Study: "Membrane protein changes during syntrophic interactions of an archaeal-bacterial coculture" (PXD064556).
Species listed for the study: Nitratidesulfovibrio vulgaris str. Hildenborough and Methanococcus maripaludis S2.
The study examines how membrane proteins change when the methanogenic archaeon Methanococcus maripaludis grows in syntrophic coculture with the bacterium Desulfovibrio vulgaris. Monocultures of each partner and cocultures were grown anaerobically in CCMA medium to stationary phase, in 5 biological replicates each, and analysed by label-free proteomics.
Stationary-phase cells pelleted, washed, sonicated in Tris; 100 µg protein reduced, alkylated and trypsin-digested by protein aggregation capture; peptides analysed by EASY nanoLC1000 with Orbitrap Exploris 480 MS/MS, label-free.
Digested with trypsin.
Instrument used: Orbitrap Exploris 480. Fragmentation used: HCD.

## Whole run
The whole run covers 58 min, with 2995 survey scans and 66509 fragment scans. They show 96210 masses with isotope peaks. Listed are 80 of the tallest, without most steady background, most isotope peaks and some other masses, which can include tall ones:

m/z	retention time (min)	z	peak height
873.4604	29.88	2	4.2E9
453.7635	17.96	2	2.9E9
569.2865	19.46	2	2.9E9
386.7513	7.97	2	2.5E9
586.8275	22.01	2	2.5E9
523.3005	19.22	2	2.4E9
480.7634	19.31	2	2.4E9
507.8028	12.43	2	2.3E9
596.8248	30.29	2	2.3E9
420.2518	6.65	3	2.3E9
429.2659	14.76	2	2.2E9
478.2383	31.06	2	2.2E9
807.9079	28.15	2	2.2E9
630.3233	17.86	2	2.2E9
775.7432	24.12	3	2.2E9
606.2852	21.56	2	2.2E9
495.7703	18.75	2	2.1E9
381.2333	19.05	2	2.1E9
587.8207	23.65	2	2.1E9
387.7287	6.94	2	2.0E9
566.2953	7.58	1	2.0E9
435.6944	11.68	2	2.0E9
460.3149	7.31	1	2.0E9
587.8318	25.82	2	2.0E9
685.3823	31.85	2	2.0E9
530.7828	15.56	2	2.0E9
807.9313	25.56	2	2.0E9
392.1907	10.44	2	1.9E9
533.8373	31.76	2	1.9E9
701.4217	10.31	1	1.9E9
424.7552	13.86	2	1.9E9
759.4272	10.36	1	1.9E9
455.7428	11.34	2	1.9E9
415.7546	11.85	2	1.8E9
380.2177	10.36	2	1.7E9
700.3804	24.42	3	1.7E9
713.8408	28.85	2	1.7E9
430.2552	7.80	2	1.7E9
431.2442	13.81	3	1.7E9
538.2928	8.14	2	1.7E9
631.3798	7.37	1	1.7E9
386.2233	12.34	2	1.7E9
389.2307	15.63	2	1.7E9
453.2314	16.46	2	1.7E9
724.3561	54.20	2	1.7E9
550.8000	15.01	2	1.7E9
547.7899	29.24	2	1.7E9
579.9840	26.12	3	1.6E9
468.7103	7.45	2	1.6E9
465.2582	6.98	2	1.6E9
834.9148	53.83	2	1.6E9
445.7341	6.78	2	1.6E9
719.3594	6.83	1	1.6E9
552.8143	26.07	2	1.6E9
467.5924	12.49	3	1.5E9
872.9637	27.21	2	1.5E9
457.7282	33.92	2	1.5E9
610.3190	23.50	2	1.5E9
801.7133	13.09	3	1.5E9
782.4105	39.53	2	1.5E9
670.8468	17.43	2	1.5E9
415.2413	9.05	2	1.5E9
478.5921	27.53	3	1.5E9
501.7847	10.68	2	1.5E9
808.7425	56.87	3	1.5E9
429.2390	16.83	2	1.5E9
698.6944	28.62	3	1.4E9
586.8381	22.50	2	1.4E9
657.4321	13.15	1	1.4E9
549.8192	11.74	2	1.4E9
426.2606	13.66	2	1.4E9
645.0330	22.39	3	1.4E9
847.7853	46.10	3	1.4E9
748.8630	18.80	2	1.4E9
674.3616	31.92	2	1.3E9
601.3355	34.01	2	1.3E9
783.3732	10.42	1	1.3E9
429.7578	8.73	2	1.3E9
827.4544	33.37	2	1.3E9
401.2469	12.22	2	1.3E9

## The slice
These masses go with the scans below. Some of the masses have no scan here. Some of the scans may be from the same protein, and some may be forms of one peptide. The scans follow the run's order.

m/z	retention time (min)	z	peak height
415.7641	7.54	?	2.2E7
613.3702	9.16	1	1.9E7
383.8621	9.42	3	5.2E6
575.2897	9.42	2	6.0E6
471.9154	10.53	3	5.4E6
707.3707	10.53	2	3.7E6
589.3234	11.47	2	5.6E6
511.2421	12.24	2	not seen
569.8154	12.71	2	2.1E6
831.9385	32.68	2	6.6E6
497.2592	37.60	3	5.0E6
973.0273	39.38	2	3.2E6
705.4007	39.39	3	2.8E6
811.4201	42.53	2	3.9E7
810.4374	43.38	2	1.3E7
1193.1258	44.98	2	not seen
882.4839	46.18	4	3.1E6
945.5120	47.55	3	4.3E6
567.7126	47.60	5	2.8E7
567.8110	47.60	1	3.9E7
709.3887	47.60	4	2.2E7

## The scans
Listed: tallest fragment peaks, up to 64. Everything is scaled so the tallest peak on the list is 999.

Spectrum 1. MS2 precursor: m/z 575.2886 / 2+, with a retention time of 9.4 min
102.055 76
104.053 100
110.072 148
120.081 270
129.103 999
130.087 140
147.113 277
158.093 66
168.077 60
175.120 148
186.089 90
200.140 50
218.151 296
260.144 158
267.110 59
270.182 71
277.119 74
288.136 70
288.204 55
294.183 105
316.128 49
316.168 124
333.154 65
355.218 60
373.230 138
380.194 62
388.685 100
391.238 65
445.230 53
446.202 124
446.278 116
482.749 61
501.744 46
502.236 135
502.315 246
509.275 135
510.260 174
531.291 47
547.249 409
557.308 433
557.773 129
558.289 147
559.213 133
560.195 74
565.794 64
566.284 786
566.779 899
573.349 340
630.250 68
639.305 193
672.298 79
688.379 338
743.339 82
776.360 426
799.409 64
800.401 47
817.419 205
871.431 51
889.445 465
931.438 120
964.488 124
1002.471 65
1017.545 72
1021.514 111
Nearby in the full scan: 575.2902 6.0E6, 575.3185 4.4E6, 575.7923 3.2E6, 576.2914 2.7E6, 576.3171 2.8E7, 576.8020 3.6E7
Best hit: QGFEDAGAARK, confident, 98%
Source protein: Riboflavin synthase (ribC, Q6M0T8, Methanococcus maripaludis)
Ion assignments:
102.055 76 imm E
104.053 100 unassigned
110.072 148 unassigned
120.081 270 imm F
129.103 999 y1-H2O
130.087 140 y1-NH3
147.113 277 y1
158.093 66 a2
168.077 60 b2-H2O
175.120 148 unassigned
186.089 90 b2
200.140 50 unassigned
218.151 296 unassigned
260.144 158 unassigned
267.110 59 unassigned
270.182 71 unassigned
277.119 74 int. FE
288.136 70 unassigned
288.204 55 unassigned
294.183 105 unassigned
316.128 49 b3-NH3
316.168 124 unassigned
333.154 65 b3
355.218 60 unassigned
373.230 138 unassigned
380.194 62 unassigned
388.685 100 unassigned
391.238 65 unassigned
445.230 53 unassigned
446.202 124 unassigned
446.278 116 unassigned
482.749 61 y9(2+)
501.744 46 unassigned
502.236 135 b10(2+)
502.315 246 y5
509.275 135 unassigned
510.260 174 unassigned
531.291 47 unassigned
547.249 409 unassigned
557.308 433 unassigned
557.773 129 unassigned
558.289 147 unassigned
559.213 133 b5-H2O
560.195 74 b5-NH3
565.794 64 unassigned
566.284 786 precursor-H2O(2+)
566.779 899 precursor-NH3(2+)
573.349 340 y6
630.250 68 b6-H2O
639.305 193 unassigned
672.298 79 unassigned
688.379 338 y7
743.339 82 unassigned
776.360 426 unassigned
799.409 64 y8-H2O
800.401 47 y8-NH3
817.419 205 y8
871.431 51 unassigned
889.445 465 unassigned
931.438 120 unassigned
964.488 124 y9
1002.471 65 unassigned
1017.545 72 unassigned
1021.514 111 y10
Probably co-isolated: MKLHEYEAK, 2+, precursor 574.80. Ions: y2 218.151, b2 260.144, b3 373.230, y4 510.260, y5 639.305, y6 776.360, y7 889.445, b7 931.438, b8 1002.471, y8 1017.545

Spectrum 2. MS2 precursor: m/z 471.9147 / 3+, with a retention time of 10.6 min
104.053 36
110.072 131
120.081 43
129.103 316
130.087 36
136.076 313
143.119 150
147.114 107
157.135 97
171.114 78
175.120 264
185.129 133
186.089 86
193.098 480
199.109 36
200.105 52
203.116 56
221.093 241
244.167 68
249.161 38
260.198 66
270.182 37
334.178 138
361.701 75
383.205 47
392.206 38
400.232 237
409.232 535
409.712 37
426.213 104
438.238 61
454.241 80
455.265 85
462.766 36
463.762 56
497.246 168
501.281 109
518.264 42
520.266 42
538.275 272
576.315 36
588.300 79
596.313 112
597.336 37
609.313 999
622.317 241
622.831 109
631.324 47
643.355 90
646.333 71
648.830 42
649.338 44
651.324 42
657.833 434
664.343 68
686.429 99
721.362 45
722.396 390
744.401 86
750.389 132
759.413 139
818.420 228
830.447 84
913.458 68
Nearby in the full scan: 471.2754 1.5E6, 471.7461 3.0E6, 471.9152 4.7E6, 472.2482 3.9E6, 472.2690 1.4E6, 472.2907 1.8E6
Best hit: VAGRPDPGYTPQR, confident, 99%
Source protein: Dihydrouridine synthase family protein (DVU_0054, Q72G09, Nitratidesulfovibrio vulgaris)
Ion assignments:
104.053 36 unassigned
110.072 131 unassigned
120.081 43 unassigned
129.103 316 unassigned
130.087 36 unassigned
136.076 313 imm Y
143.119 150 a2
147.114 107 unassigned
157.135 97 unassigned
171.114 78 b2
175.120 264 y1
185.129 133 unassigned
186.089 86 unassigned
193.098 480 unassigned
199.109 36 unassigned
200.105 52 unassigned
203.116 56 unassigned
221.093 241 unassigned
244.167 68 unassigned
249.161 38 unassigned
260.198 66 unassigned
270.182 37 unassigned
334.178 138 unassigned
361.701 75 unassigned
383.205 47 y3-NH3
392.206 38 unassigned
400.232 237 y3
409.232 535 unassigned
409.712 37 y7(2+)
426.213 104 int. GRPD
438.238 61 unassigned
454.241 80 unassigned
455.265 85 unassigned
462.766 36 unassigned
463.762 56 unassigned
497.246 168 unassigned
501.281 109 y4
518.264 42 unassigned
520.266 42 unassigned
538.275 272 unassigned
576.315 36 unassigned
588.300 79 unassigned
596.313 112 b6
597.336 37 unassigned
609.313 999 unassigned
622.317 241 y11(2+)
622.831 109 unassigned
631.324 47 unassigned
643.355 90 unassigned
646.333 71 y5-H2O
648.830 42 y12-H2O(2+)
649.338 44 y12-H2O(2+) M+1
651.324 42 unassigned
657.833 434 y12(2+)
664.343 68 y5
686.429 99 unassigned
721.362 45 y6
722.396 390 a8
744.401 86 unassigned
750.389 132 b8
759.413 139 unassigned
818.420 228 y7
830.447 84 unassigned
913.458 68 b9

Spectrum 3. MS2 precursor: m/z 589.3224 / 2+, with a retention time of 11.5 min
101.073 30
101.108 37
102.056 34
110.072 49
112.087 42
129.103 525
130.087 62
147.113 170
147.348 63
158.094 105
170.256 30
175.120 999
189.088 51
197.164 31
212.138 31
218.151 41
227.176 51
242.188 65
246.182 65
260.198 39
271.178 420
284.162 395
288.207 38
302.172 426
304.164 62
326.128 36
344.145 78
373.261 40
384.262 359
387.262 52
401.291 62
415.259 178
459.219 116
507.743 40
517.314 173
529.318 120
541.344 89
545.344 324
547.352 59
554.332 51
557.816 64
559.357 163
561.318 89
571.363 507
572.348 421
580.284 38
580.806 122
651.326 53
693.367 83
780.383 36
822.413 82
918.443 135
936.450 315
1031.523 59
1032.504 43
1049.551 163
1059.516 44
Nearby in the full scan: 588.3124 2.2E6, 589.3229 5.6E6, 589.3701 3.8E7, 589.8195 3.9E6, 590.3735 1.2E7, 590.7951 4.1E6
Best hit: KLNEMTSNIK, confident, 99%
Source protein: Riboflavin synthase (ribC, Q6M0T8, Methanococcus maripaludis)
Ion assignments:
101.073 30 unassigned
101.108 37 a1
102.056 34 imm E
110.072 49 unassigned
112.087 42 unassigned
129.103 525 y1-H2O
130.087 62 y1-NH3
147.113 170 y1
147.348 63 unassigned
158.094 105 unassigned
170.256 30 unassigned
175.120 999 unassigned
189.088 51 unassigned
197.164 31 unassigned
212.138 31 unassigned
218.151 41 unassigned
227.176 51 unassigned
242.188 65 b2
246.182 65 unassigned
260.198 39 y2
271.178 420 unassigned
284.162 395 unassigned
288.207 38 unassigned
302.172 426 unassigned
304.164 62 unassigned
326.128 36 unassigned
344.145 78 unassigned
373.261 40 unassigned
384.262 359 unassigned
387.262 52 unassigned
401.291 62 unassigned
415.259 178 unassigned
459.219 116 unassigned
507.743 40 unassigned
517.314 173 unassigned
529.318 120 unassigned
541.344 89 unassigned
545.344 324 unassigned
547.352 59 unassigned
554.332 51 unassigned
557.816 64 unassigned
559.357 163 unassigned
561.318 89 unassigned
571.363 507 unassigned
572.348 421 unassigned
580.284 38 unassigned
580.806 122 precursor-NH3(2+)
651.326 53 unassigned
693.367 83 y6
780.383 36 unassigned
822.413 82 y7
918.443 135 b8
936.450 315 y8
1031.523 59 b9
1032.504 43 y9-NH3
1049.551 163 y9
1059.516 44 unassigned

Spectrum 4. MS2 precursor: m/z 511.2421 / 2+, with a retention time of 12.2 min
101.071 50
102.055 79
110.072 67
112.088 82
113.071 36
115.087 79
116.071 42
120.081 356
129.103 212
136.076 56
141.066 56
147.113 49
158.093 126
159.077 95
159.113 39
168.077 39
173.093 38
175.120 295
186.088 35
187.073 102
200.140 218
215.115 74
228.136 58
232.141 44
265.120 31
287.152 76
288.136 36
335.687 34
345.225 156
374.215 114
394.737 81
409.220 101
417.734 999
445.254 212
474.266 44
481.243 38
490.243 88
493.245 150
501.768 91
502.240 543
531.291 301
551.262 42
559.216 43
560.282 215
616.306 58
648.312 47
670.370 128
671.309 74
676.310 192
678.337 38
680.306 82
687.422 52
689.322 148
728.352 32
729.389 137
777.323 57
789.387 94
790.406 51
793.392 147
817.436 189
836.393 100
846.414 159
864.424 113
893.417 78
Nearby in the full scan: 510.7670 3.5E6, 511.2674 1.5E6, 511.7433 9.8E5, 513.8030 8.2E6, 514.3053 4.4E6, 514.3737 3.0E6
Compared with scan 1, the neutral mass is about 128.09 Da lighter. Recurring here: that scan's b2. Moved by the same mass: scan 1's y5 to 374.215 (y4 here), y6 to 445.254 (y5 here), y7 to 560.282 (y6 here), y8 to 689.322 (y7 here), y9 to 836.393 (y8 here).
Best hit: QGFEDAGAAR, confident, 99%
Source protein: Riboflavin synthase (ribC, Q6M0T8, Methanococcus maripaludis)
Ion assignments:
101.071 50 a1
102.055 79 imm E
110.072 67 unassigned
112.088 82 imm R-NH3
113.071 36 unassigned
115.087 79 unassigned
116.071 42 unassigned
120.081 356 imm F
129.103 212 unassigned
136.076 56 unassigned
141.066 56 unassigned
147.113 49 unassigned
158.093 126 a2
159.077 95 unassigned
159.113 39 unassigned
168.077 39 b2-H2O
173.093 38 unassigned
175.120 295 y1
186.088 35 b2
187.073 102 unassigned
200.140 218 unassigned
215.115 74 unassigned
228.136 58 unassigned
232.141 44 unassigned
265.120 31 unassigned
287.152 76 unassigned
288.136 36 unassigned
335.687 34 unassigned
345.225 156 unassigned
374.215 114 y4
394.737 81 unassigned
409.220 101 unassigned
417.734 999 unassigned
445.254 212 y5
474.266 44 unassigned
481.243 38 unassigned
490.243 88 unassigned
493.245 150 unassigned
501.768 91 unassigned
502.240 543 precursor-H2O(2+)
531.291 301 unassigned
551.262 42 unassigned
559.216 43 b5-H2O
560.282 215 y6
616.306 58 unassigned
648.312 47 unassigned
670.370 128 unassigned
671.309 74 y7-H2O
676.310 192 unassigned
678.337 38 unassigned
680.306 82 unassigned
687.422 52 unassigned
689.322 148 y7
728.352 32 unassigned
729.389 137 unassigned
777.323 57 unassigned
789.387 94 unassigned
790.406 51 unassigned
793.392 147 unassigned
817.436 189 unassigned
836.393 100 y8
846.414 159 unassigned
864.424 113 unassigned
893.417 78 y9
Probably co-isolated: GEFRGELGR, 2+, precursor 510.77. Ions: b2 187.073, y2 232.141, y3 345.225, y4 474.266, b4 490.243, y5 531.291, b6 676.310, b7 789.387, b8 846.414

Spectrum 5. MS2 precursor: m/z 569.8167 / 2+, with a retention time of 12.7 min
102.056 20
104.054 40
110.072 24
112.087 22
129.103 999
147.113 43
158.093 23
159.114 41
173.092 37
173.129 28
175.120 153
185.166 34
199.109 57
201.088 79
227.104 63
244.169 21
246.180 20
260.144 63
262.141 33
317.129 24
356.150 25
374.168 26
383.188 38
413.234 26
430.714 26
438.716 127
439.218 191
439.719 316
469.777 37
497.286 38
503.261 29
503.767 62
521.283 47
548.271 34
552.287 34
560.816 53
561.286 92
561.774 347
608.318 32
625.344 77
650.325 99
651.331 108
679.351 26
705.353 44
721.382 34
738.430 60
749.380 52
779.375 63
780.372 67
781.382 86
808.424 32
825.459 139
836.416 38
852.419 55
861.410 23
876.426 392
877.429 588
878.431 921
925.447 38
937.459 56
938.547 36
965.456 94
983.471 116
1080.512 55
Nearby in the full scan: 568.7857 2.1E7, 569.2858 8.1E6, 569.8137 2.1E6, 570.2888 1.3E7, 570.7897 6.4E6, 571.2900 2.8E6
Best hit: EALSIQNHVK, confident, 99%
Source protein: 5-methyltetrahydropteroyltriglutamate--homocystei ne S-methyltransferase (metE, Q6M070, Methanococcus maripaludis)
Ion assignments:
102.056 20 a1
104.054 40 unassigned
110.072 24 imm H
112.087 22 unassigned
129.103 999 y1-H2O
147.113 43 y1
158.093 23 unassigned
159.114 41 unassigned
173.092 37 a2
173.129 28 unassigned
175.120 153 unassigned
185.166 34 unassigned
199.109 57 unassigned
201.088 79 b2
227.104 63 unassigned
244.169 21 unassigned
246.180 20 y2
260.144 63 unassigned
262.141 33 unassigned
317.129 24 unassigned
356.150 25 unassigned
374.168 26 unassigned
383.188 38 unassigned
413.234 26 y7(2+)
430.714 26 unassigned
438.716 127 b8-NH3(2+)
439.218 191 unassigned
439.719 316 unassigned
469.777 37 y8(2+)
497.286 38 y4
503.261 29 unassigned
503.767 62 unassigned
521.283 47 unassigned
548.271 34 unassigned
552.287 34 unassigned
560.816 53 precursor-H2O(2+)
561.286 92 unassigned
561.774 347 unassigned
608.318 32 y5-NH3
625.344 77 y5
650.325 99 unassigned
651.331 108 unassigned
679.351 26 unassigned
705.353 44 unassigned
721.382 34 unassigned
738.430 60 y6
749.380 52 unassigned
779.375 63 unassigned
780.372 67 unassigned
781.382 86 unassigned
808.424 32 unassigned
825.459 139 y7
836.416 38 unassigned
852.419 55 unassigned
861.410 23 unassigned
876.426 392 b8-NH3
877.429 588 unassigned
878.431 921 unassigned
925.447 38 unassigned
937.459 56 unassigned
938.547 36 y8
965.456 94 unassigned
983.471 116 unassigned
1080.512 55 unassigned

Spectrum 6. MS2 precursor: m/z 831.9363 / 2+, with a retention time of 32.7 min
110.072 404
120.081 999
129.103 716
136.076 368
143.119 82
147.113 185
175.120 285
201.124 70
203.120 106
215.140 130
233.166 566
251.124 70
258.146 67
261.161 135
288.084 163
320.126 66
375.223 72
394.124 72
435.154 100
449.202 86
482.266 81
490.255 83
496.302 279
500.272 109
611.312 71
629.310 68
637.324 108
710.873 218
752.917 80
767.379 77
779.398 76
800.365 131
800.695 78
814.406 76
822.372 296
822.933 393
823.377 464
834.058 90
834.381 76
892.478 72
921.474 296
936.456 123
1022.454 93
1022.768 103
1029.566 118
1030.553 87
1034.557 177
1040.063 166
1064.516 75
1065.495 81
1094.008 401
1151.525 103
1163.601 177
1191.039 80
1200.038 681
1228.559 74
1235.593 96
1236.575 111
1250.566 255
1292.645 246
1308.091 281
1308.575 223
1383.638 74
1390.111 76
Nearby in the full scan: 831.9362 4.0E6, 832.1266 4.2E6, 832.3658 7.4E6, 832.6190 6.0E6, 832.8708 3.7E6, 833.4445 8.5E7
Best hit: ELKEELGNIFDVEK, confident, 99%
Source protein: Conserved hypothetical Archael protein (MMP0055, Q6M162, Methanococcus maripaludis)
Ion assignments:
110.072 404 unassigned
120.081 999 imm F
129.103 716 y1-H2O
136.076 368 unassigned
143.119 82 unassigned
147.113 185 y1
175.120 285 unassigned
201.124 70 unassigned
203.120 106 unassigned
215.140 130 a2
233.166 566 unassigned
251.124 70 unassigned
258.146 67 y2-H2O
261.161 135 unassigned
288.084 163 unassigned
320.126 66 unassigned
375.223 72 y3
394.124 72 unassigned
435.154 100 unassigned
449.202 86 unassigned
482.266 81 b4-H2O
490.255 83 y4
496.302 279 unassigned
500.272 109 b4
611.312 71 b5-H2O
629.310 68 b5
637.324 108 y5
710.873 218 y12(2+)
752.917 80 unassigned
767.379 77 unassigned
779.398 76 unassigned
800.365 131 unassigned
800.695 78 unassigned
814.406 76 unassigned
822.372 296 unassigned
822.933 393 precursor-H2O(2+)
823.377 464 unassigned
834.058 90 unassigned
834.381 76 unassigned
892.478 72 unassigned
921.474 296 y8
936.456 123 unassigned
1022.454 93 unassigned
1022.768 103 unassigned
1029.566 118 unassigned
1030.553 87 unassigned
1034.557 177 y9
1040.063 166 unassigned
1064.516 75 unassigned
1065.495 81 unassigned
1094.008 401 unassigned
1151.525 103 unassigned
1163.601 177 y10
1191.039 80 unassigned
1200.038 681 unassigned
1228.559 74 unassigned
1235.593 96 unassigned
1236.575 111 unassigned
1250.566 255 unassigned
1292.645 246 y11
1308.091 281 unassigned
1308.575 223 unassigned
1383.638 74 unassigned
1390.111 76 unassigned

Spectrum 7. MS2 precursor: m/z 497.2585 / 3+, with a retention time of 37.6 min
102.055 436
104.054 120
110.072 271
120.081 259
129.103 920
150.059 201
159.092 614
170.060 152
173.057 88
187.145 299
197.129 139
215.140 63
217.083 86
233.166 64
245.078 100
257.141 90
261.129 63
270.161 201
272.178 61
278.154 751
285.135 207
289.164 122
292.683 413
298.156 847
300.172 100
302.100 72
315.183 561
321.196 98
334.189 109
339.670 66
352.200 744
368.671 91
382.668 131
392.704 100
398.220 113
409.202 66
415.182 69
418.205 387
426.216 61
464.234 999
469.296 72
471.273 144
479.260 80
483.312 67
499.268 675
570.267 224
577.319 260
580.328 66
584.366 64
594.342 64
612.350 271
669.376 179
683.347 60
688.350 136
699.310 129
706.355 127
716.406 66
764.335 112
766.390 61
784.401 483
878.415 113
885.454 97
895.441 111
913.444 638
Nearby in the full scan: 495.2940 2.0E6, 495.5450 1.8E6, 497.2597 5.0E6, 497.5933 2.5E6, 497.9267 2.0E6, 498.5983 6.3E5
Best hit: TIHFIGDEIWKM, confident, 99%
Source protein: Conserved hypothetical Archael protein (MMP0055, Q6M162, Methanococcus maripaludis)
Ion assignments:
102.055 436 imm E
104.054 120 imm M
110.072 271 imm H
120.081 259 imm F
129.103 920 unassigned
150.059 201 y1
159.092 614 imm W
170.060 152 unassigned
173.057 88 int. GD
187.145 299 a2
197.129 139 b2-H2O
215.140 63 b2
217.083 86 int. DE-CO
233.166 64 unassigned
245.078 100 int. DE
257.141 90 int. HF-CO
261.129 63 y2-NH3
270.161 201 unassigned
272.178 61 int. IW-CO
278.154 751 y2
285.135 207 int. HF
289.164 122 y4(2+)
292.683 413 unassigned
298.156 847 unassigned
300.172 100 int. IW
302.100 72 int. GDE
315.183 561 int. WK
321.196 98 unassigned
334.189 109 b3-H2O
339.670 66 unassigned
352.200 744 b3
368.671 91 unassigned
382.668 131 unassigned
392.704 100 b7(2+)
398.220 113 int. IHF
409.202 66 unassigned
415.182 69 int. IGDE
418.205 387 unassigned
426.216 61 unassigned
464.234 999 y3
469.296 72 unassigned
471.273 144 a4
479.260 80 unassigned
483.312 67 unassigned
499.268 675 b4
570.267 224 unassigned
577.319 260 y4
580.328 66 unassigned
584.366 64 unassigned
594.342 64 b5-H2O
612.350 271 b5
669.376 179 b6
683.347 60 unassigned
688.350 136 y5-H2O
699.310 129 unassigned
706.355 127 y5
716.406 66 unassigned
764.335 112 unassigned
766.390 61 b7-H2O
784.401 483 b7
878.415 113 y7
885.454 97 a8
895.441 111 b8-H2O
913.444 638 b8

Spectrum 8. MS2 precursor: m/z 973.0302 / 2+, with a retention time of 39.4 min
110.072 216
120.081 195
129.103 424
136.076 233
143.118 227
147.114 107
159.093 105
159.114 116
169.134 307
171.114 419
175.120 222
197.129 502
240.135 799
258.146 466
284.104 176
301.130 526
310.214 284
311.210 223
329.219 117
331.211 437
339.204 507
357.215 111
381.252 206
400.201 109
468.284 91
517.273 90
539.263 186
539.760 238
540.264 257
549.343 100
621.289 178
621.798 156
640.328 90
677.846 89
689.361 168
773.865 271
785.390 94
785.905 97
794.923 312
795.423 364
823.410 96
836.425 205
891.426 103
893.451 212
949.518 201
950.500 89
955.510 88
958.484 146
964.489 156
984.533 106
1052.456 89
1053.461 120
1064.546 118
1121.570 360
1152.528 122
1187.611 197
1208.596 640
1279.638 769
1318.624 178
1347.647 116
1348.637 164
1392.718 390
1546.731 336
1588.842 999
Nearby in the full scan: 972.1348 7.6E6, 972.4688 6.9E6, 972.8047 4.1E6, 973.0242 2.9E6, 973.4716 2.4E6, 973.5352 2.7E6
Best hit: AVSVPVIASGDLFTAADGVR, confident, 99%
Source protein: Dihydrouridine synthase family protein (DVU_0054, Q72G09, Nitratidesulfovibrio vulgaris)
Ion assignments:
110.072 216 unassigned
120.081 195 imm F
129.103 424 unassigned
136.076 233 unassigned
143.118 227 a2
147.114 107 unassigned
159.093 105 unassigned
159.114 116 unassigned
169.134 307 int. VP-CO
171.114 419 b2
175.120 222 y1
197.129 502 int. VP
240.135 799 b3-H2O
258.146 466 b3
284.104 176 unassigned
301.130 526 unassigned
310.214 284 int. PVI
311.210 223 unassigned
329.219 117 a4
331.211 437 y3
339.204 507 b4-H2O
357.215 111 b4
381.252 206 int. PVIA
400.201 109 unassigned
468.284 91 int. PVIAS
517.273 90 y5
539.263 186 unassigned
539.760 238 unassigned
540.264 257 unassigned
549.343 100 unassigned
621.289 178 unassigned
621.798 156 unassigned
640.328 90 y13(2+)
677.846 89 unassigned
689.361 168 y7
773.865 271 unassigned
785.390 94 unassigned
785.905 97 unassigned
794.923 312 y16(2+)
795.423 364 y16(2+) M+1
823.410 96 unassigned
836.425 205 y8
891.426 103 unassigned
893.451 212 unassigned
949.518 201 y9
950.500 89 unassigned
955.510 88 unassigned
958.484 146 unassigned
964.489 156 unassigned
984.533 106 unassigned
1052.456 89 unassigned
1053.461 120 unassigned
1064.546 118 y10
1121.570 360 y11
1152.528 122 unassigned
1187.611 197 unassigned
1208.596 640 y12
1279.638 769 y13
1318.624 178 unassigned
1347.647 116 unassigned
1348.637 164 unassigned
1392.718 390 y14
1546.731 336 unassigned
1588.842 999 y16

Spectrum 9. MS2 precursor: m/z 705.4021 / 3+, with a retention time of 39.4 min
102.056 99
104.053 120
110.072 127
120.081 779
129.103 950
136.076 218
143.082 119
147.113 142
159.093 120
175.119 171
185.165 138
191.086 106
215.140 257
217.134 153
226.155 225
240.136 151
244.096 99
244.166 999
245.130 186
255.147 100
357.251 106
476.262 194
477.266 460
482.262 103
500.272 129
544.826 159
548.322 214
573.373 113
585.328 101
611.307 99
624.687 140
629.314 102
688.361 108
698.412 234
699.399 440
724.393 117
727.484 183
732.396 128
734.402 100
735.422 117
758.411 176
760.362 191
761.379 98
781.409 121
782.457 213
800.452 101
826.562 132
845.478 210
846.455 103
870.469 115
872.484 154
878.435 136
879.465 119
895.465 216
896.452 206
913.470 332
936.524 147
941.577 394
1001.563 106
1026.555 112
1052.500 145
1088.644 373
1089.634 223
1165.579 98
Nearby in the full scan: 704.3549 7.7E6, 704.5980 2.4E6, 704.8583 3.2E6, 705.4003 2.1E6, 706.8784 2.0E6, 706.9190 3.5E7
Against scan 6, this peptide measures about 451.33 Da heavier. Shared peaks include scan 6's b4, b5 and y1. Moved by the same mass, divided by the ion's charge: scan 6's y4 to 941.577 (y8 here), y5 to 1088.644 (y9 here), y12(2+) to 936.524 (y16(2+) here).
Best hit: ELKEELGNIFDVEKIIPK, confident, 99%
Source protein: Conserved hypothetical Archael protein (MMP0055, Q6M162, Methanococcus maripaludis)
Ion assignments:
102.056 99 a1
104.053 120 unassigned
110.072 127 unassigned
120.081 779 imm F
129.103 950 y1-H2O
136.076 218 unassigned
143.082 119 unassigned
147.113 142 y1
159.093 120 unassigned
175.119 171 unassigned
185.165 138 unassigned
191.086 106 unassigned
215.140 257 a2
217.134 153 unassigned
226.155 225 y2-H2O
240.136 151 unassigned
244.096 99 unassigned
244.166 999 y2
245.130 186 unassigned
255.147 100 unassigned
357.251 106 y3
476.262 194 unassigned
477.266 460 unassigned
482.262 103 b4-H2O
500.272 129 b4
544.826 159 y9(2+)
548.322 214 unassigned
573.373 113 unassigned
585.328 101 unassigned
611.307 99 b5-H2O
624.687 140 y16(3+)
629.314 102 b5
688.361 108 unassigned
698.412 234 unassigned
699.399 440 precursor-H2O(3+)
724.393 117 b6-H2O
727.484 183 y6
732.396 128 unassigned
734.402 100 unassigned
735.422 117 unassigned
758.411 176 unassigned
760.362 191 unassigned
761.379 98 unassigned
781.409 121 b7-H2O
782.457 213 unassigned
800.452 101 unassigned
826.562 132 unassigned
845.478 210 unassigned
846.455 103 unassigned
870.469 115 b15-H2O(2+)
872.484 154 y15(2+)
878.435 136 unassigned
879.465 119 b15(2+)
895.465 216 b8-H2O
896.452 206 b8-NH3
913.470 332 b8
936.524 147 y16(2+)
941.577 394 y8
1001.563 106 unassigned
1026.555 112 b9
1052.500 145 unassigned
1088.644 373 y9
1089.634 223 unassigned
1165.579 98 unassigned

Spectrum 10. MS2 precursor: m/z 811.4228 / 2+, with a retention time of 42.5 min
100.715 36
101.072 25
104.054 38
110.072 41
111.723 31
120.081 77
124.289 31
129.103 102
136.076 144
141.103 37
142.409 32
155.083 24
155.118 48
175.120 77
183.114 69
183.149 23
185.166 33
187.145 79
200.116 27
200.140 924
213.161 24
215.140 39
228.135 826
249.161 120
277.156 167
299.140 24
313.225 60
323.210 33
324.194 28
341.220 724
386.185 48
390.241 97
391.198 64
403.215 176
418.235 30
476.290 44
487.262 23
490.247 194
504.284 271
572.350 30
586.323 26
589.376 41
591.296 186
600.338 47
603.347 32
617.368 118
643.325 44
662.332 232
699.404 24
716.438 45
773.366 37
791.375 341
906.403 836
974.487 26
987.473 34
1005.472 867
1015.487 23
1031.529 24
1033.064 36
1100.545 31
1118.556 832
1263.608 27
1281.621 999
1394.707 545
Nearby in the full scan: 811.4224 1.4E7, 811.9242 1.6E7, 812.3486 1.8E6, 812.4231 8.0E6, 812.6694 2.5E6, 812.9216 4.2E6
Best hit: NILYLVDEATSPMR, confident, 99%
Source protein: D-lactate dehydrogenase (cytochrome) (DVU_0253, Q72FG1, Nitratidesulfovibrio vulgaris)
Ion assignments:
100.715 36 unassigned
101.072 25 unassigned
104.054 38 imm M
110.072 41 unassigned
111.723 31 unassigned
120.081 77 unassigned
124.289 31 unassigned
129.103 102 unassigned
136.076 144 imm Y
141.103 37 unassigned
142.409 32 unassigned
155.083 24 unassigned
155.118 48 unassigned
175.120 77 y1
183.114 69 unassigned
183.149 23 unassigned
185.166 33 int. LV-CO
187.145 79 unassigned
200.116 27 unassigned
200.140 924 a2
213.161 24 int. LV
215.140 39 unassigned
228.135 826 b2
249.161 120 int. LY-CO
277.156 167 int. LY
299.140 24 unassigned
313.225 60 a3
323.210 33 b3-H2O
324.194 28 b3-NH3
341.220 724 b3
386.185 48 y3-NH3
390.241 97 int. ILY
391.198 64 unassigned
403.215 176 y3
418.235 30 unassigned
476.290 44 a4
487.262 23 b4-NH3
490.247 194 y4
504.284 271 b4
572.350 30 unassigned
586.323 26 unassigned
589.376 41 a5
591.296 186 y5
600.338 47 b5-NH3
603.347 32 unassigned
617.368 118 b5
643.325 44 unassigned
662.332 232 y6
699.404 24 unassigned
716.438 45 b6
773.366 37 y7-H2O
791.375 341 y7
906.403 836 y8
974.487 26 unassigned
987.473 34 unassigned
1005.472 867 y9
1015.487 23 unassigned
1031.529 24 unassigned
1033.064 36 unassigned
1100.545 31 y10-H2O
1118.556 832 y10
1263.608 27 y11-H2O
1281.621 999 y11
1394.707 545 y12

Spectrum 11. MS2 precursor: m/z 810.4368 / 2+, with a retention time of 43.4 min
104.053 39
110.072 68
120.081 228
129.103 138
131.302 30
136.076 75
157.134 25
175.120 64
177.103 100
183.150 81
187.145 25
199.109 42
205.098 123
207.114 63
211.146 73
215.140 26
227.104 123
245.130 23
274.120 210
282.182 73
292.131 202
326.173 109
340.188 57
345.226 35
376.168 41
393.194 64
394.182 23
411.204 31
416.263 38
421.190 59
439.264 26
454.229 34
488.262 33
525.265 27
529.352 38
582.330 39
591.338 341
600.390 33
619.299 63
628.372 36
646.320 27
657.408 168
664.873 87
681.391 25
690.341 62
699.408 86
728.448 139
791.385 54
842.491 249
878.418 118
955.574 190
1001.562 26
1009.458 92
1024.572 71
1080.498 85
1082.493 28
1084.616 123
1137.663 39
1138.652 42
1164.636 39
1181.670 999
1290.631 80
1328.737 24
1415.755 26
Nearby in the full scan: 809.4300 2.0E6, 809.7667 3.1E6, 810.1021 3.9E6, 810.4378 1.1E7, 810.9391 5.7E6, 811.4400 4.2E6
Best hit: GFSFPELNAGALAGLR, confident, 99%
Source protein: D-lactate dehydrogenase (cytochrome) (DVU_0253, Q72FG1, Nitratidesulfovibrio vulgaris)
Ion assignments:
104.053 39 unassigned
110.072 68 unassigned
120.081 228 imm F
129.103 138 unassigned
131.302 30 unassigned
136.076 75 unassigned
157.134 25 unassigned
175.120 64 y1
177.103 100 a2
183.150 81 unassigned
187.145 25 unassigned
199.109 42 int. PE-CO
205.098 123 b2
207.114 63 unassigned
211.146 73 unassigned
215.140 26 unassigned
227.104 123 int. PE
245.130 23 int. FP
274.120 210 b3-H2O
282.182 73 unassigned
292.131 202 b3
326.173 109 unassigned
340.188 57 int. PEL
345.226 35 y3
376.168 41 unassigned
393.194 64 unassigned
394.182 23 unassigned
411.204 31 unassigned
416.263 38 y4
421.190 59 b4-H2O
439.264 26 unassigned
454.229 34 int. PELN
488.262 33 unassigned
525.265 27 unassigned
529.352 38 y5
582.330 39 y12-H2O(2+)
591.338 341 y12(2+)
600.390 33 y6
619.299 63 unassigned
628.372 36 unassigned
646.320 27 unassigned
657.408 168 y7
664.873 87 y13(2+)
681.391 25 unassigned
690.341 62 unassigned
699.408 86 unassigned
728.448 139 y8
791.385 54 unassigned
842.491 249 y9
878.418 118 unassigned
955.574 190 y10
1001.562 26 unassigned
1009.458 92 unassigned
1024.572 71 unassigned
1080.498 85 unassigned
1082.493 28 unassigned
1084.616 123 y11
1137.663 39 unassigned
1138.652 42 unassigned
1164.636 39 y12-NH3
1181.670 999 y12
1290.631 80 unassigned
1328.737 24 y13
1415.755 26 unassigned

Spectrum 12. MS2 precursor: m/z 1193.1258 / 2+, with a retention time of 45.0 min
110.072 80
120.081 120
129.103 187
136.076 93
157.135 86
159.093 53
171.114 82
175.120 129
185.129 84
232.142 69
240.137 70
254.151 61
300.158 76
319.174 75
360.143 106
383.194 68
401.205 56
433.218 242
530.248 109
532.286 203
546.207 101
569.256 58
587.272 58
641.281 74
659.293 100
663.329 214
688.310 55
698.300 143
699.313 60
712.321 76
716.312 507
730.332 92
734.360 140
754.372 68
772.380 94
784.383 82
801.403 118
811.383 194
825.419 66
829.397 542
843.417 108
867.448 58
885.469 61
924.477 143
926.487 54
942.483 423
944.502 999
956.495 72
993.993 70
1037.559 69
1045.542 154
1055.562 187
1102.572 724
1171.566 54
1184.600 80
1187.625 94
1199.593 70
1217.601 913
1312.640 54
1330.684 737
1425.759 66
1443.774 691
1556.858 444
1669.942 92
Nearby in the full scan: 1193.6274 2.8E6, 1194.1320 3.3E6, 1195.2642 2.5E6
Best hit: AVTEEGEIILLDGTPLAMVNSGR, confident, 99%
Source protein: Conserved hypothetical Archael protein (MMP0055, Q6M162, Methanococcus maripaludis)
Ion assignments:
110.072 80 unassigned
120.081 120 unassigned
129.103 187 unassigned
136.076 93 unassigned
157.135 86 int. LA-CO
159.093 53 unassigned
171.114 82 b2
175.120 129 y1
185.129 84 int. LA
232.142 69 y2
240.137 70 unassigned
254.151 61 b3-H2O
300.158 76 int. GEI
319.174 75 y3
360.143 106 int. TEE
383.194 68 b4-H2O
401.205 56 b4
433.218 242 y4
530.248 109 b5
532.286 203 y5
546.207 101 unassigned
569.256 58 b6-H2O
587.272 58 b6
641.281 74 unassigned
659.293 100 unassigned
663.329 214 y6
688.310 55 unassigned
698.300 143 b7-H2O
699.313 60 unassigned
712.321 76 unassigned
716.312 507 b7
730.332 92 unassigned
734.360 140 y7
754.372 68 unassigned
772.380 94 unassigned
784.383 82 unassigned
801.403 118 a8
811.383 194 b8-H2O
825.419 66 unassigned
829.397 542 b8
843.417 108 unassigned
867.448 58 unassigned
885.469 61 unassigned
924.477 143 b9-H2O
926.487 54 y9-H2O
942.483 423 b9
944.502 999 y9
956.495 72 unassigned
993.993 70 unassigned
1037.559 69 b10-H2O
1045.542 154 y10
1055.562 187 b10
1102.572 724 y11
1171.566 54 unassigned
1184.600 80 unassigned
1187.625 94 unassigned
1199.593 70 y12-H2O
1217.601 913 y12
1312.640 54 unassigned
1330.684 737 y13
1425.759 66 y14-H2O
1443.774 691 y14
1556.858 444 y15
1669.942 92 y16

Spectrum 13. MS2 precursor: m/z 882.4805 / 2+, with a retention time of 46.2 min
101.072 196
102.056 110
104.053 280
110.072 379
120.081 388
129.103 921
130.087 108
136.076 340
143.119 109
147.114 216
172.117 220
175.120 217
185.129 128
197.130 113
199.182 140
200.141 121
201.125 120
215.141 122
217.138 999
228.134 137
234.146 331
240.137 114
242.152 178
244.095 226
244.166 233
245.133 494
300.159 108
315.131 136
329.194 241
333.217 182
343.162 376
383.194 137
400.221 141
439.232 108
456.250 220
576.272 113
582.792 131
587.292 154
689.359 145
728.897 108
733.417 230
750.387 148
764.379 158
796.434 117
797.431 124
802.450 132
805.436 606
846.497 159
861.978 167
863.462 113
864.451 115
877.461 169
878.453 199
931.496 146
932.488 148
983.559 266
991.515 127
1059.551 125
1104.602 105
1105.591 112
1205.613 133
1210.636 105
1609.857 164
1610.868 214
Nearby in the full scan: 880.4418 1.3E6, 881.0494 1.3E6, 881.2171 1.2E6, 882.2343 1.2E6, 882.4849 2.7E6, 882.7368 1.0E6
Best hit: none found

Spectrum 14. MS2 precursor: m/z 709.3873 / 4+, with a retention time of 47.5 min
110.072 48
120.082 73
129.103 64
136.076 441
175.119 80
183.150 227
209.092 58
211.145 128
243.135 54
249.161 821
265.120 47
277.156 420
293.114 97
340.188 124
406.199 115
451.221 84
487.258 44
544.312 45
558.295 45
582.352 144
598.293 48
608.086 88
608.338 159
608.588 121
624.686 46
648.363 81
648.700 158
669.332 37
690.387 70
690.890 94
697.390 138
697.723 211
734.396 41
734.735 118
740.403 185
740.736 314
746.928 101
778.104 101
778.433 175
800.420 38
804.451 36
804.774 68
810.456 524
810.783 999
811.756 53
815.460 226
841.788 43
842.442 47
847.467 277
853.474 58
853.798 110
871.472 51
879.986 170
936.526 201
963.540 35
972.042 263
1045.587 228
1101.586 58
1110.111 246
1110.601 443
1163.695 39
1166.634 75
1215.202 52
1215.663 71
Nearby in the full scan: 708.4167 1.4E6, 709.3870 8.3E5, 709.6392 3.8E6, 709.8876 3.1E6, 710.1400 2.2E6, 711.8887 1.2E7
Best hit: LYEPIEFALEHLTDKLTFTRLER, confident, 99%
Source protein: D-lactate dehydrogenase (cytochrome) (DVU_0253, Q72FG1, Nitratidesulfovibrio vulgaris)
Ion assignments:
110.072 48 imm H
120.082 73 imm F
129.103 64 unassigned
136.076 441 imm Y
175.119 80 y1
183.150 227 int. PI-CO
209.092 58 unassigned
211.145 128 int. PI
243.135 54 int. IE
249.161 821 a2
265.120 47 int. YE-CO
277.156 420 b2
293.114 97 int. YE
340.188 124 int. EPI
406.199 115 b3
451.221 84 unassigned
487.258 44 int. PIEF
544.312 45 unassigned
558.295 45 int. PIEFA
582.352 144 y9(2+)
598.293 48 unassigned
608.086 88 y20(4+)
608.338 159 y20(4+) M+1
608.588 121 y20(4+) M+2
624.686 46 y15(3+)
648.363 81 y16(3+)
648.700 158 y16(3+) M+1
669.332 37 unassigned
690.387 70 y11(2+)
690.890 94 y11(2+) M+1
697.390 138 y17(3+)
697.723 211 y17(3+) M+1
734.396 41 unassigned
734.735 118 unassigned
740.403 185 y18(3+)
740.736 314 y18(3+) M+1
746.928 101 y12(2+)
778.104 101 y19(3+)
778.433 175 y19(3+) M+1
800.420 38 unassigned
804.451 36 y6-NH3
804.774 68 unassigned
810.456 524 y20(3+)
810.783 999 y20(3+) M+1
811.756 53 unassigned
815.460 226 y13(2+)
841.788 43 unassigned
842.442 47 unassigned
847.467 277 unassigned
853.474 58 y21(3+)
853.798 110 unassigned
871.472 51 y14-NH3(2+)
879.986 170 y14(2+)
936.526 201 y15(2+)
963.540 35 y16-NH3(2+)
972.042 263 y16(2+)
1045.587 228 y17(2+)
1101.586 58 y18-NH3(2+)
1110.111 246 y18(2+)
1110.601 443 unassigned
1163.695 39 y9
1166.634 75 y19(2+)
1215.202 52 unassigned
1215.663 71 unassigned

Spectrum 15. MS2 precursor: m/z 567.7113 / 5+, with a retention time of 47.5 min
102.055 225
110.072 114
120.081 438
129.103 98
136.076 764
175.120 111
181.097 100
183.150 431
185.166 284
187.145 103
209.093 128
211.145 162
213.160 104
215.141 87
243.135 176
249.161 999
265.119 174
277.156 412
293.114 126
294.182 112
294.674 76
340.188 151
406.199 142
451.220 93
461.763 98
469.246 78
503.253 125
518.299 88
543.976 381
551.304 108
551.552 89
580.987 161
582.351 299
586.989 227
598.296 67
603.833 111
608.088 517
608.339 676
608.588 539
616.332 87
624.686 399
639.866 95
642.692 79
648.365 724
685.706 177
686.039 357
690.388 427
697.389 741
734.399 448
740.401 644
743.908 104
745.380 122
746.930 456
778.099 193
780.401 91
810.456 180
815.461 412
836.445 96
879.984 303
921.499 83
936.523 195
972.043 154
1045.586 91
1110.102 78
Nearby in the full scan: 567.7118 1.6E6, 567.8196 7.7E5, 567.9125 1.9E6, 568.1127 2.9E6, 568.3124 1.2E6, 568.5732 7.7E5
The same neutral mass as scan 14, in a different charge state and at about the same time. Recurring here: that scan's y16(2+), y16(3+), y17(2+), y17(3+), y18(2+), y18(3+), y19(3+) and y20(3+).
Best hit: LYEPIEFALEHLTDKLTFTRLER, confident, 99%
Source protein: D-lactate dehydrogenase (cytochrome) (DVU_0253, Q72FG1, Nitratidesulfovibrio vulgaris)
Ion assignments:
102.055 225 imm E
110.072 114 imm H
120.081 438 imm F
129.103 98 unassigned
136.076 764 imm Y
175.120 111 y1
181.097 100 unassigned
183.150 431 int. PI-CO
185.166 284 unassigned
187.145 103 int. LT-CO
209.093 128 unassigned
211.145 162 int. PI
213.160 104 unassigned
215.141 87 int. LT
243.135 176 int. IE
249.161 999 a2
265.119 174 int. YE-CO
277.156 412 b2
293.114 126 int. YE
294.182 112 unassigned
294.674 76 unassigned
340.188 151 int. EPI
406.199 142 b3
451.220 93 unassigned
461.763 98 y7(2+)
469.246 78 unassigned
503.253 125 b4
518.299 88 y8(2+)
543.976 381 y13(3+)
551.304 108 unassigned
551.552 89 unassigned
580.987 161 unassigned
582.351 299 y9(2+)
586.989 227 y14(3+)
598.296 67 unassigned
603.833 111 unassigned
608.088 517 unassigned
608.339 676 unassigned
608.588 539 unassigned
616.332 87 b5
624.686 399 y15(3+)
639.866 95 y10(2+)
642.692 79 unassigned
648.365 724 y16(3+)
685.706 177 unassigned
686.039 357 unassigned
690.388 427 y11(2+)
697.389 741 y17(3+)
734.399 448 unassigned
740.401 644 y18(3+)
743.908 104 unassigned
745.380 122 b6
746.930 456 y12(2+)
778.099 193 y19(3+)
780.401 91 unassigned
810.456 180 y20(3+)
815.461 412 y13(2+)
836.445 96 unassigned
879.984 303 y14(2+)
921.499 83 unassigned
936.523 195 y15(2+)
972.043 154 y16(2+)
1045.586 91 y17(2+)
1110.102 78 y18(2+)

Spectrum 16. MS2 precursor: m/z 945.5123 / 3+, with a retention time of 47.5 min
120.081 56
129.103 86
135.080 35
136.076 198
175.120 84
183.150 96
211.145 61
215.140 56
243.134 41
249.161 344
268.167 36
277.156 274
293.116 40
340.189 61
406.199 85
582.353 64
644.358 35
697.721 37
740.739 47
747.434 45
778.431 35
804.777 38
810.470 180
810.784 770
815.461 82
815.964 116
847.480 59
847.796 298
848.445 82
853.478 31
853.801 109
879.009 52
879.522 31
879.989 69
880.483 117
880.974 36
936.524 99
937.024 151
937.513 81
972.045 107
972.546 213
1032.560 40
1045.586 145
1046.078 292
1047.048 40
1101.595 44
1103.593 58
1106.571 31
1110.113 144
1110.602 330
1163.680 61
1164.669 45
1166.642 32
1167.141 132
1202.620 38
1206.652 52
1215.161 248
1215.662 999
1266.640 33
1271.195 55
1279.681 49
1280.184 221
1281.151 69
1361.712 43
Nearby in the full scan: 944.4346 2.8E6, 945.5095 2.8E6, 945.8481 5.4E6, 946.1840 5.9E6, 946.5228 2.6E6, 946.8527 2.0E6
The same neutral mass as scan 14, at another charge and at about the same time. The peaks in common include that scan's y9(2+), y13(2+), y14(2+), y15(2+), y16(2+), y17(2+), y18(2+) and y19(2+).
Best hit: LYEPIEFALEHLTDKLTFTRLER, confident, 99%
Source protein: D-lactate dehydrogenase (cytochrome) (DVU_0253, Q72FG1, Nitratidesulfovibrio vulgaris)
Ion assignments:
120.081 56 imm F
129.103 86 unassigned
135.080 35 unassigned
136.076 198 imm Y
175.120 84 y1
183.150 96 unassigned
211.145 61 unassigned
215.140 56 unassigned
243.134 41 unassigned
249.161 344 a2
268.167 36 unassigned
277.156 274 b2
293.116 40 unassigned
340.189 61 int. EPI
406.199 85 b3
582.353 64 y9(2+)
644.358 35 unassigned
697.721 37 unassigned
740.739 47 unassigned
747.434 45 unassigned
778.431 35 unassigned
804.777 38 unassigned
810.470 180 unassigned
810.784 770 unassigned
815.461 82 y13(2+)
815.964 116 y13(2+) M+1
847.480 59 unassigned
847.796 298 unassigned
848.445 82 unassigned
853.478 31 unassigned
853.801 109 unassigned
879.009 52 unassigned
879.522 31 unassigned
879.989 69 y14(2+)
880.483 117 unassigned
880.974 36 unassigned
936.524 99 y15(2+)
937.024 151 y15(2+) M+1
937.513 81 unassigned
972.045 107 y16(2+)
972.546 213 y16(2+) M+1
1032.560 40 unassigned
1045.586 145 y17(2+)
1046.078 292 unassigned
1047.048 40 unassigned
1101.595 44 y18-NH3(2+)
1103.593 58 unassigned
1106.571 31 unassigned
1110.113 144 y18(2+)
1110.602 330 unassigned
1163.680 61 y9
1164.669 45 unassigned
1166.642 32 y19(2+)
1167.141 132 unassigned
1202.620 38 unassigned
1206.652 52 y20-NH3(2+)
1215.161 248 y20(2+)
1215.662 999 unassigned
1266.640 33 unassigned
1271.195 55 unassigned
1279.681 49 y21(2+)
1280.184 221 unassigned
1281.151 69 unassigned
1361.712 43 unassigned

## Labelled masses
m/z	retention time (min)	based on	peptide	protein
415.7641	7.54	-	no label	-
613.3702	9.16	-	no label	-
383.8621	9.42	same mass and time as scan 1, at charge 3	QGFEDAGAARK	ribC
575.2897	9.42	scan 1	QGFEDAGAARK	ribC
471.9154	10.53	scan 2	VAGRPDPGYTPQR	Dihydrouridine synthase family protein (Q72G09)
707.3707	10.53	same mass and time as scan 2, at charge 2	VAGRPDPGYTPQR	Dihydrouridine synthase family protein (Q72G09)
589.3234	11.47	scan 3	KLNEMTSNIK	ribC
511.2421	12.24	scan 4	QGFEDAGAAR	ribC
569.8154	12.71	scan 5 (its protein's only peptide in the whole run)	EALSIQNHVK	metE (rests on one peptide)
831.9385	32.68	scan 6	ELKEELGNIFDVEK	Conserved hypothetical Archael protein (Q6M162)
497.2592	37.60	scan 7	TIHFIGDEIWKM	Conserved hypothetical Archael protein (Q6M162)
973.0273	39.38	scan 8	AVSVPVIASGDLFTAADGVR	Dihydrouridine synthase family protein (Q72G09)
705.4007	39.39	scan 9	ELKEELGNIFDVEKIIPK	Conserved hypothetical Archael protein (Q6M162)
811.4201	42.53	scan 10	NILYLVDEATSPMR	D-lactate dehydrogenase (cytochrome) (Q72FG1)
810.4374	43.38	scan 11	GFSFPELNAGALAGLR	D-lactate dehydrogenase (cytochrome) (Q72FG1)
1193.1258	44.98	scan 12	AVTEEGEIILLDGTPLAMVNSGR	Conserved hypothetical Archael protein (Q6M162)
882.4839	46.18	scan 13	no label	-
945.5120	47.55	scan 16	LYEPIEFALEHLTDKLTFTRLER	D-lactate dehydrogenase (cytochrome) (Q72FG1)
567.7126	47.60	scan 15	LYEPIEFALEHLTDKLTFTRLER	D-lactate dehydrogenase (cytochrome) (Q72FG1)
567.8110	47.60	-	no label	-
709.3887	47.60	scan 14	LYEPIEFALEHLTDKLTFTRLER	D-lactate dehydrogenase (cytochrome) (Q72FG1)

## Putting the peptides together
- Scans 1, 3 and 4: 3 peptides of Riboflavin synthase (ribC, Q6M0T8, Methanococcus maripaludis). These scans cover residues 24-33 and 146-156 of its 156 residues.
- Scans 2 and 8: 2 peptides of Dihydrouridine synthase family protein (DVU_0054, Q72G09, Nitratidesulfovibrio vulgaris). These scans cover residues 193-212 and 242-254 of its 419 residues.
- Scans 6, 7, 9 and 12: 4 peptides of Conserved hypothetical Archael protein (MMP0055, Q6M162, Methanococcus maripaludis). These scans cover residues 16-33, 40-62 and 148-159 of its 159 residues.
- Scans 10, 11, 14, 15 and 16: 3 peptides of D-lactate dehydrogenase (cytochrome) (DVU_0253, Q72FG1, Nitratidesulfovibrio vulgaris). These scans cover residues 815-837, 883-898 and 928-941 of its 941 residues.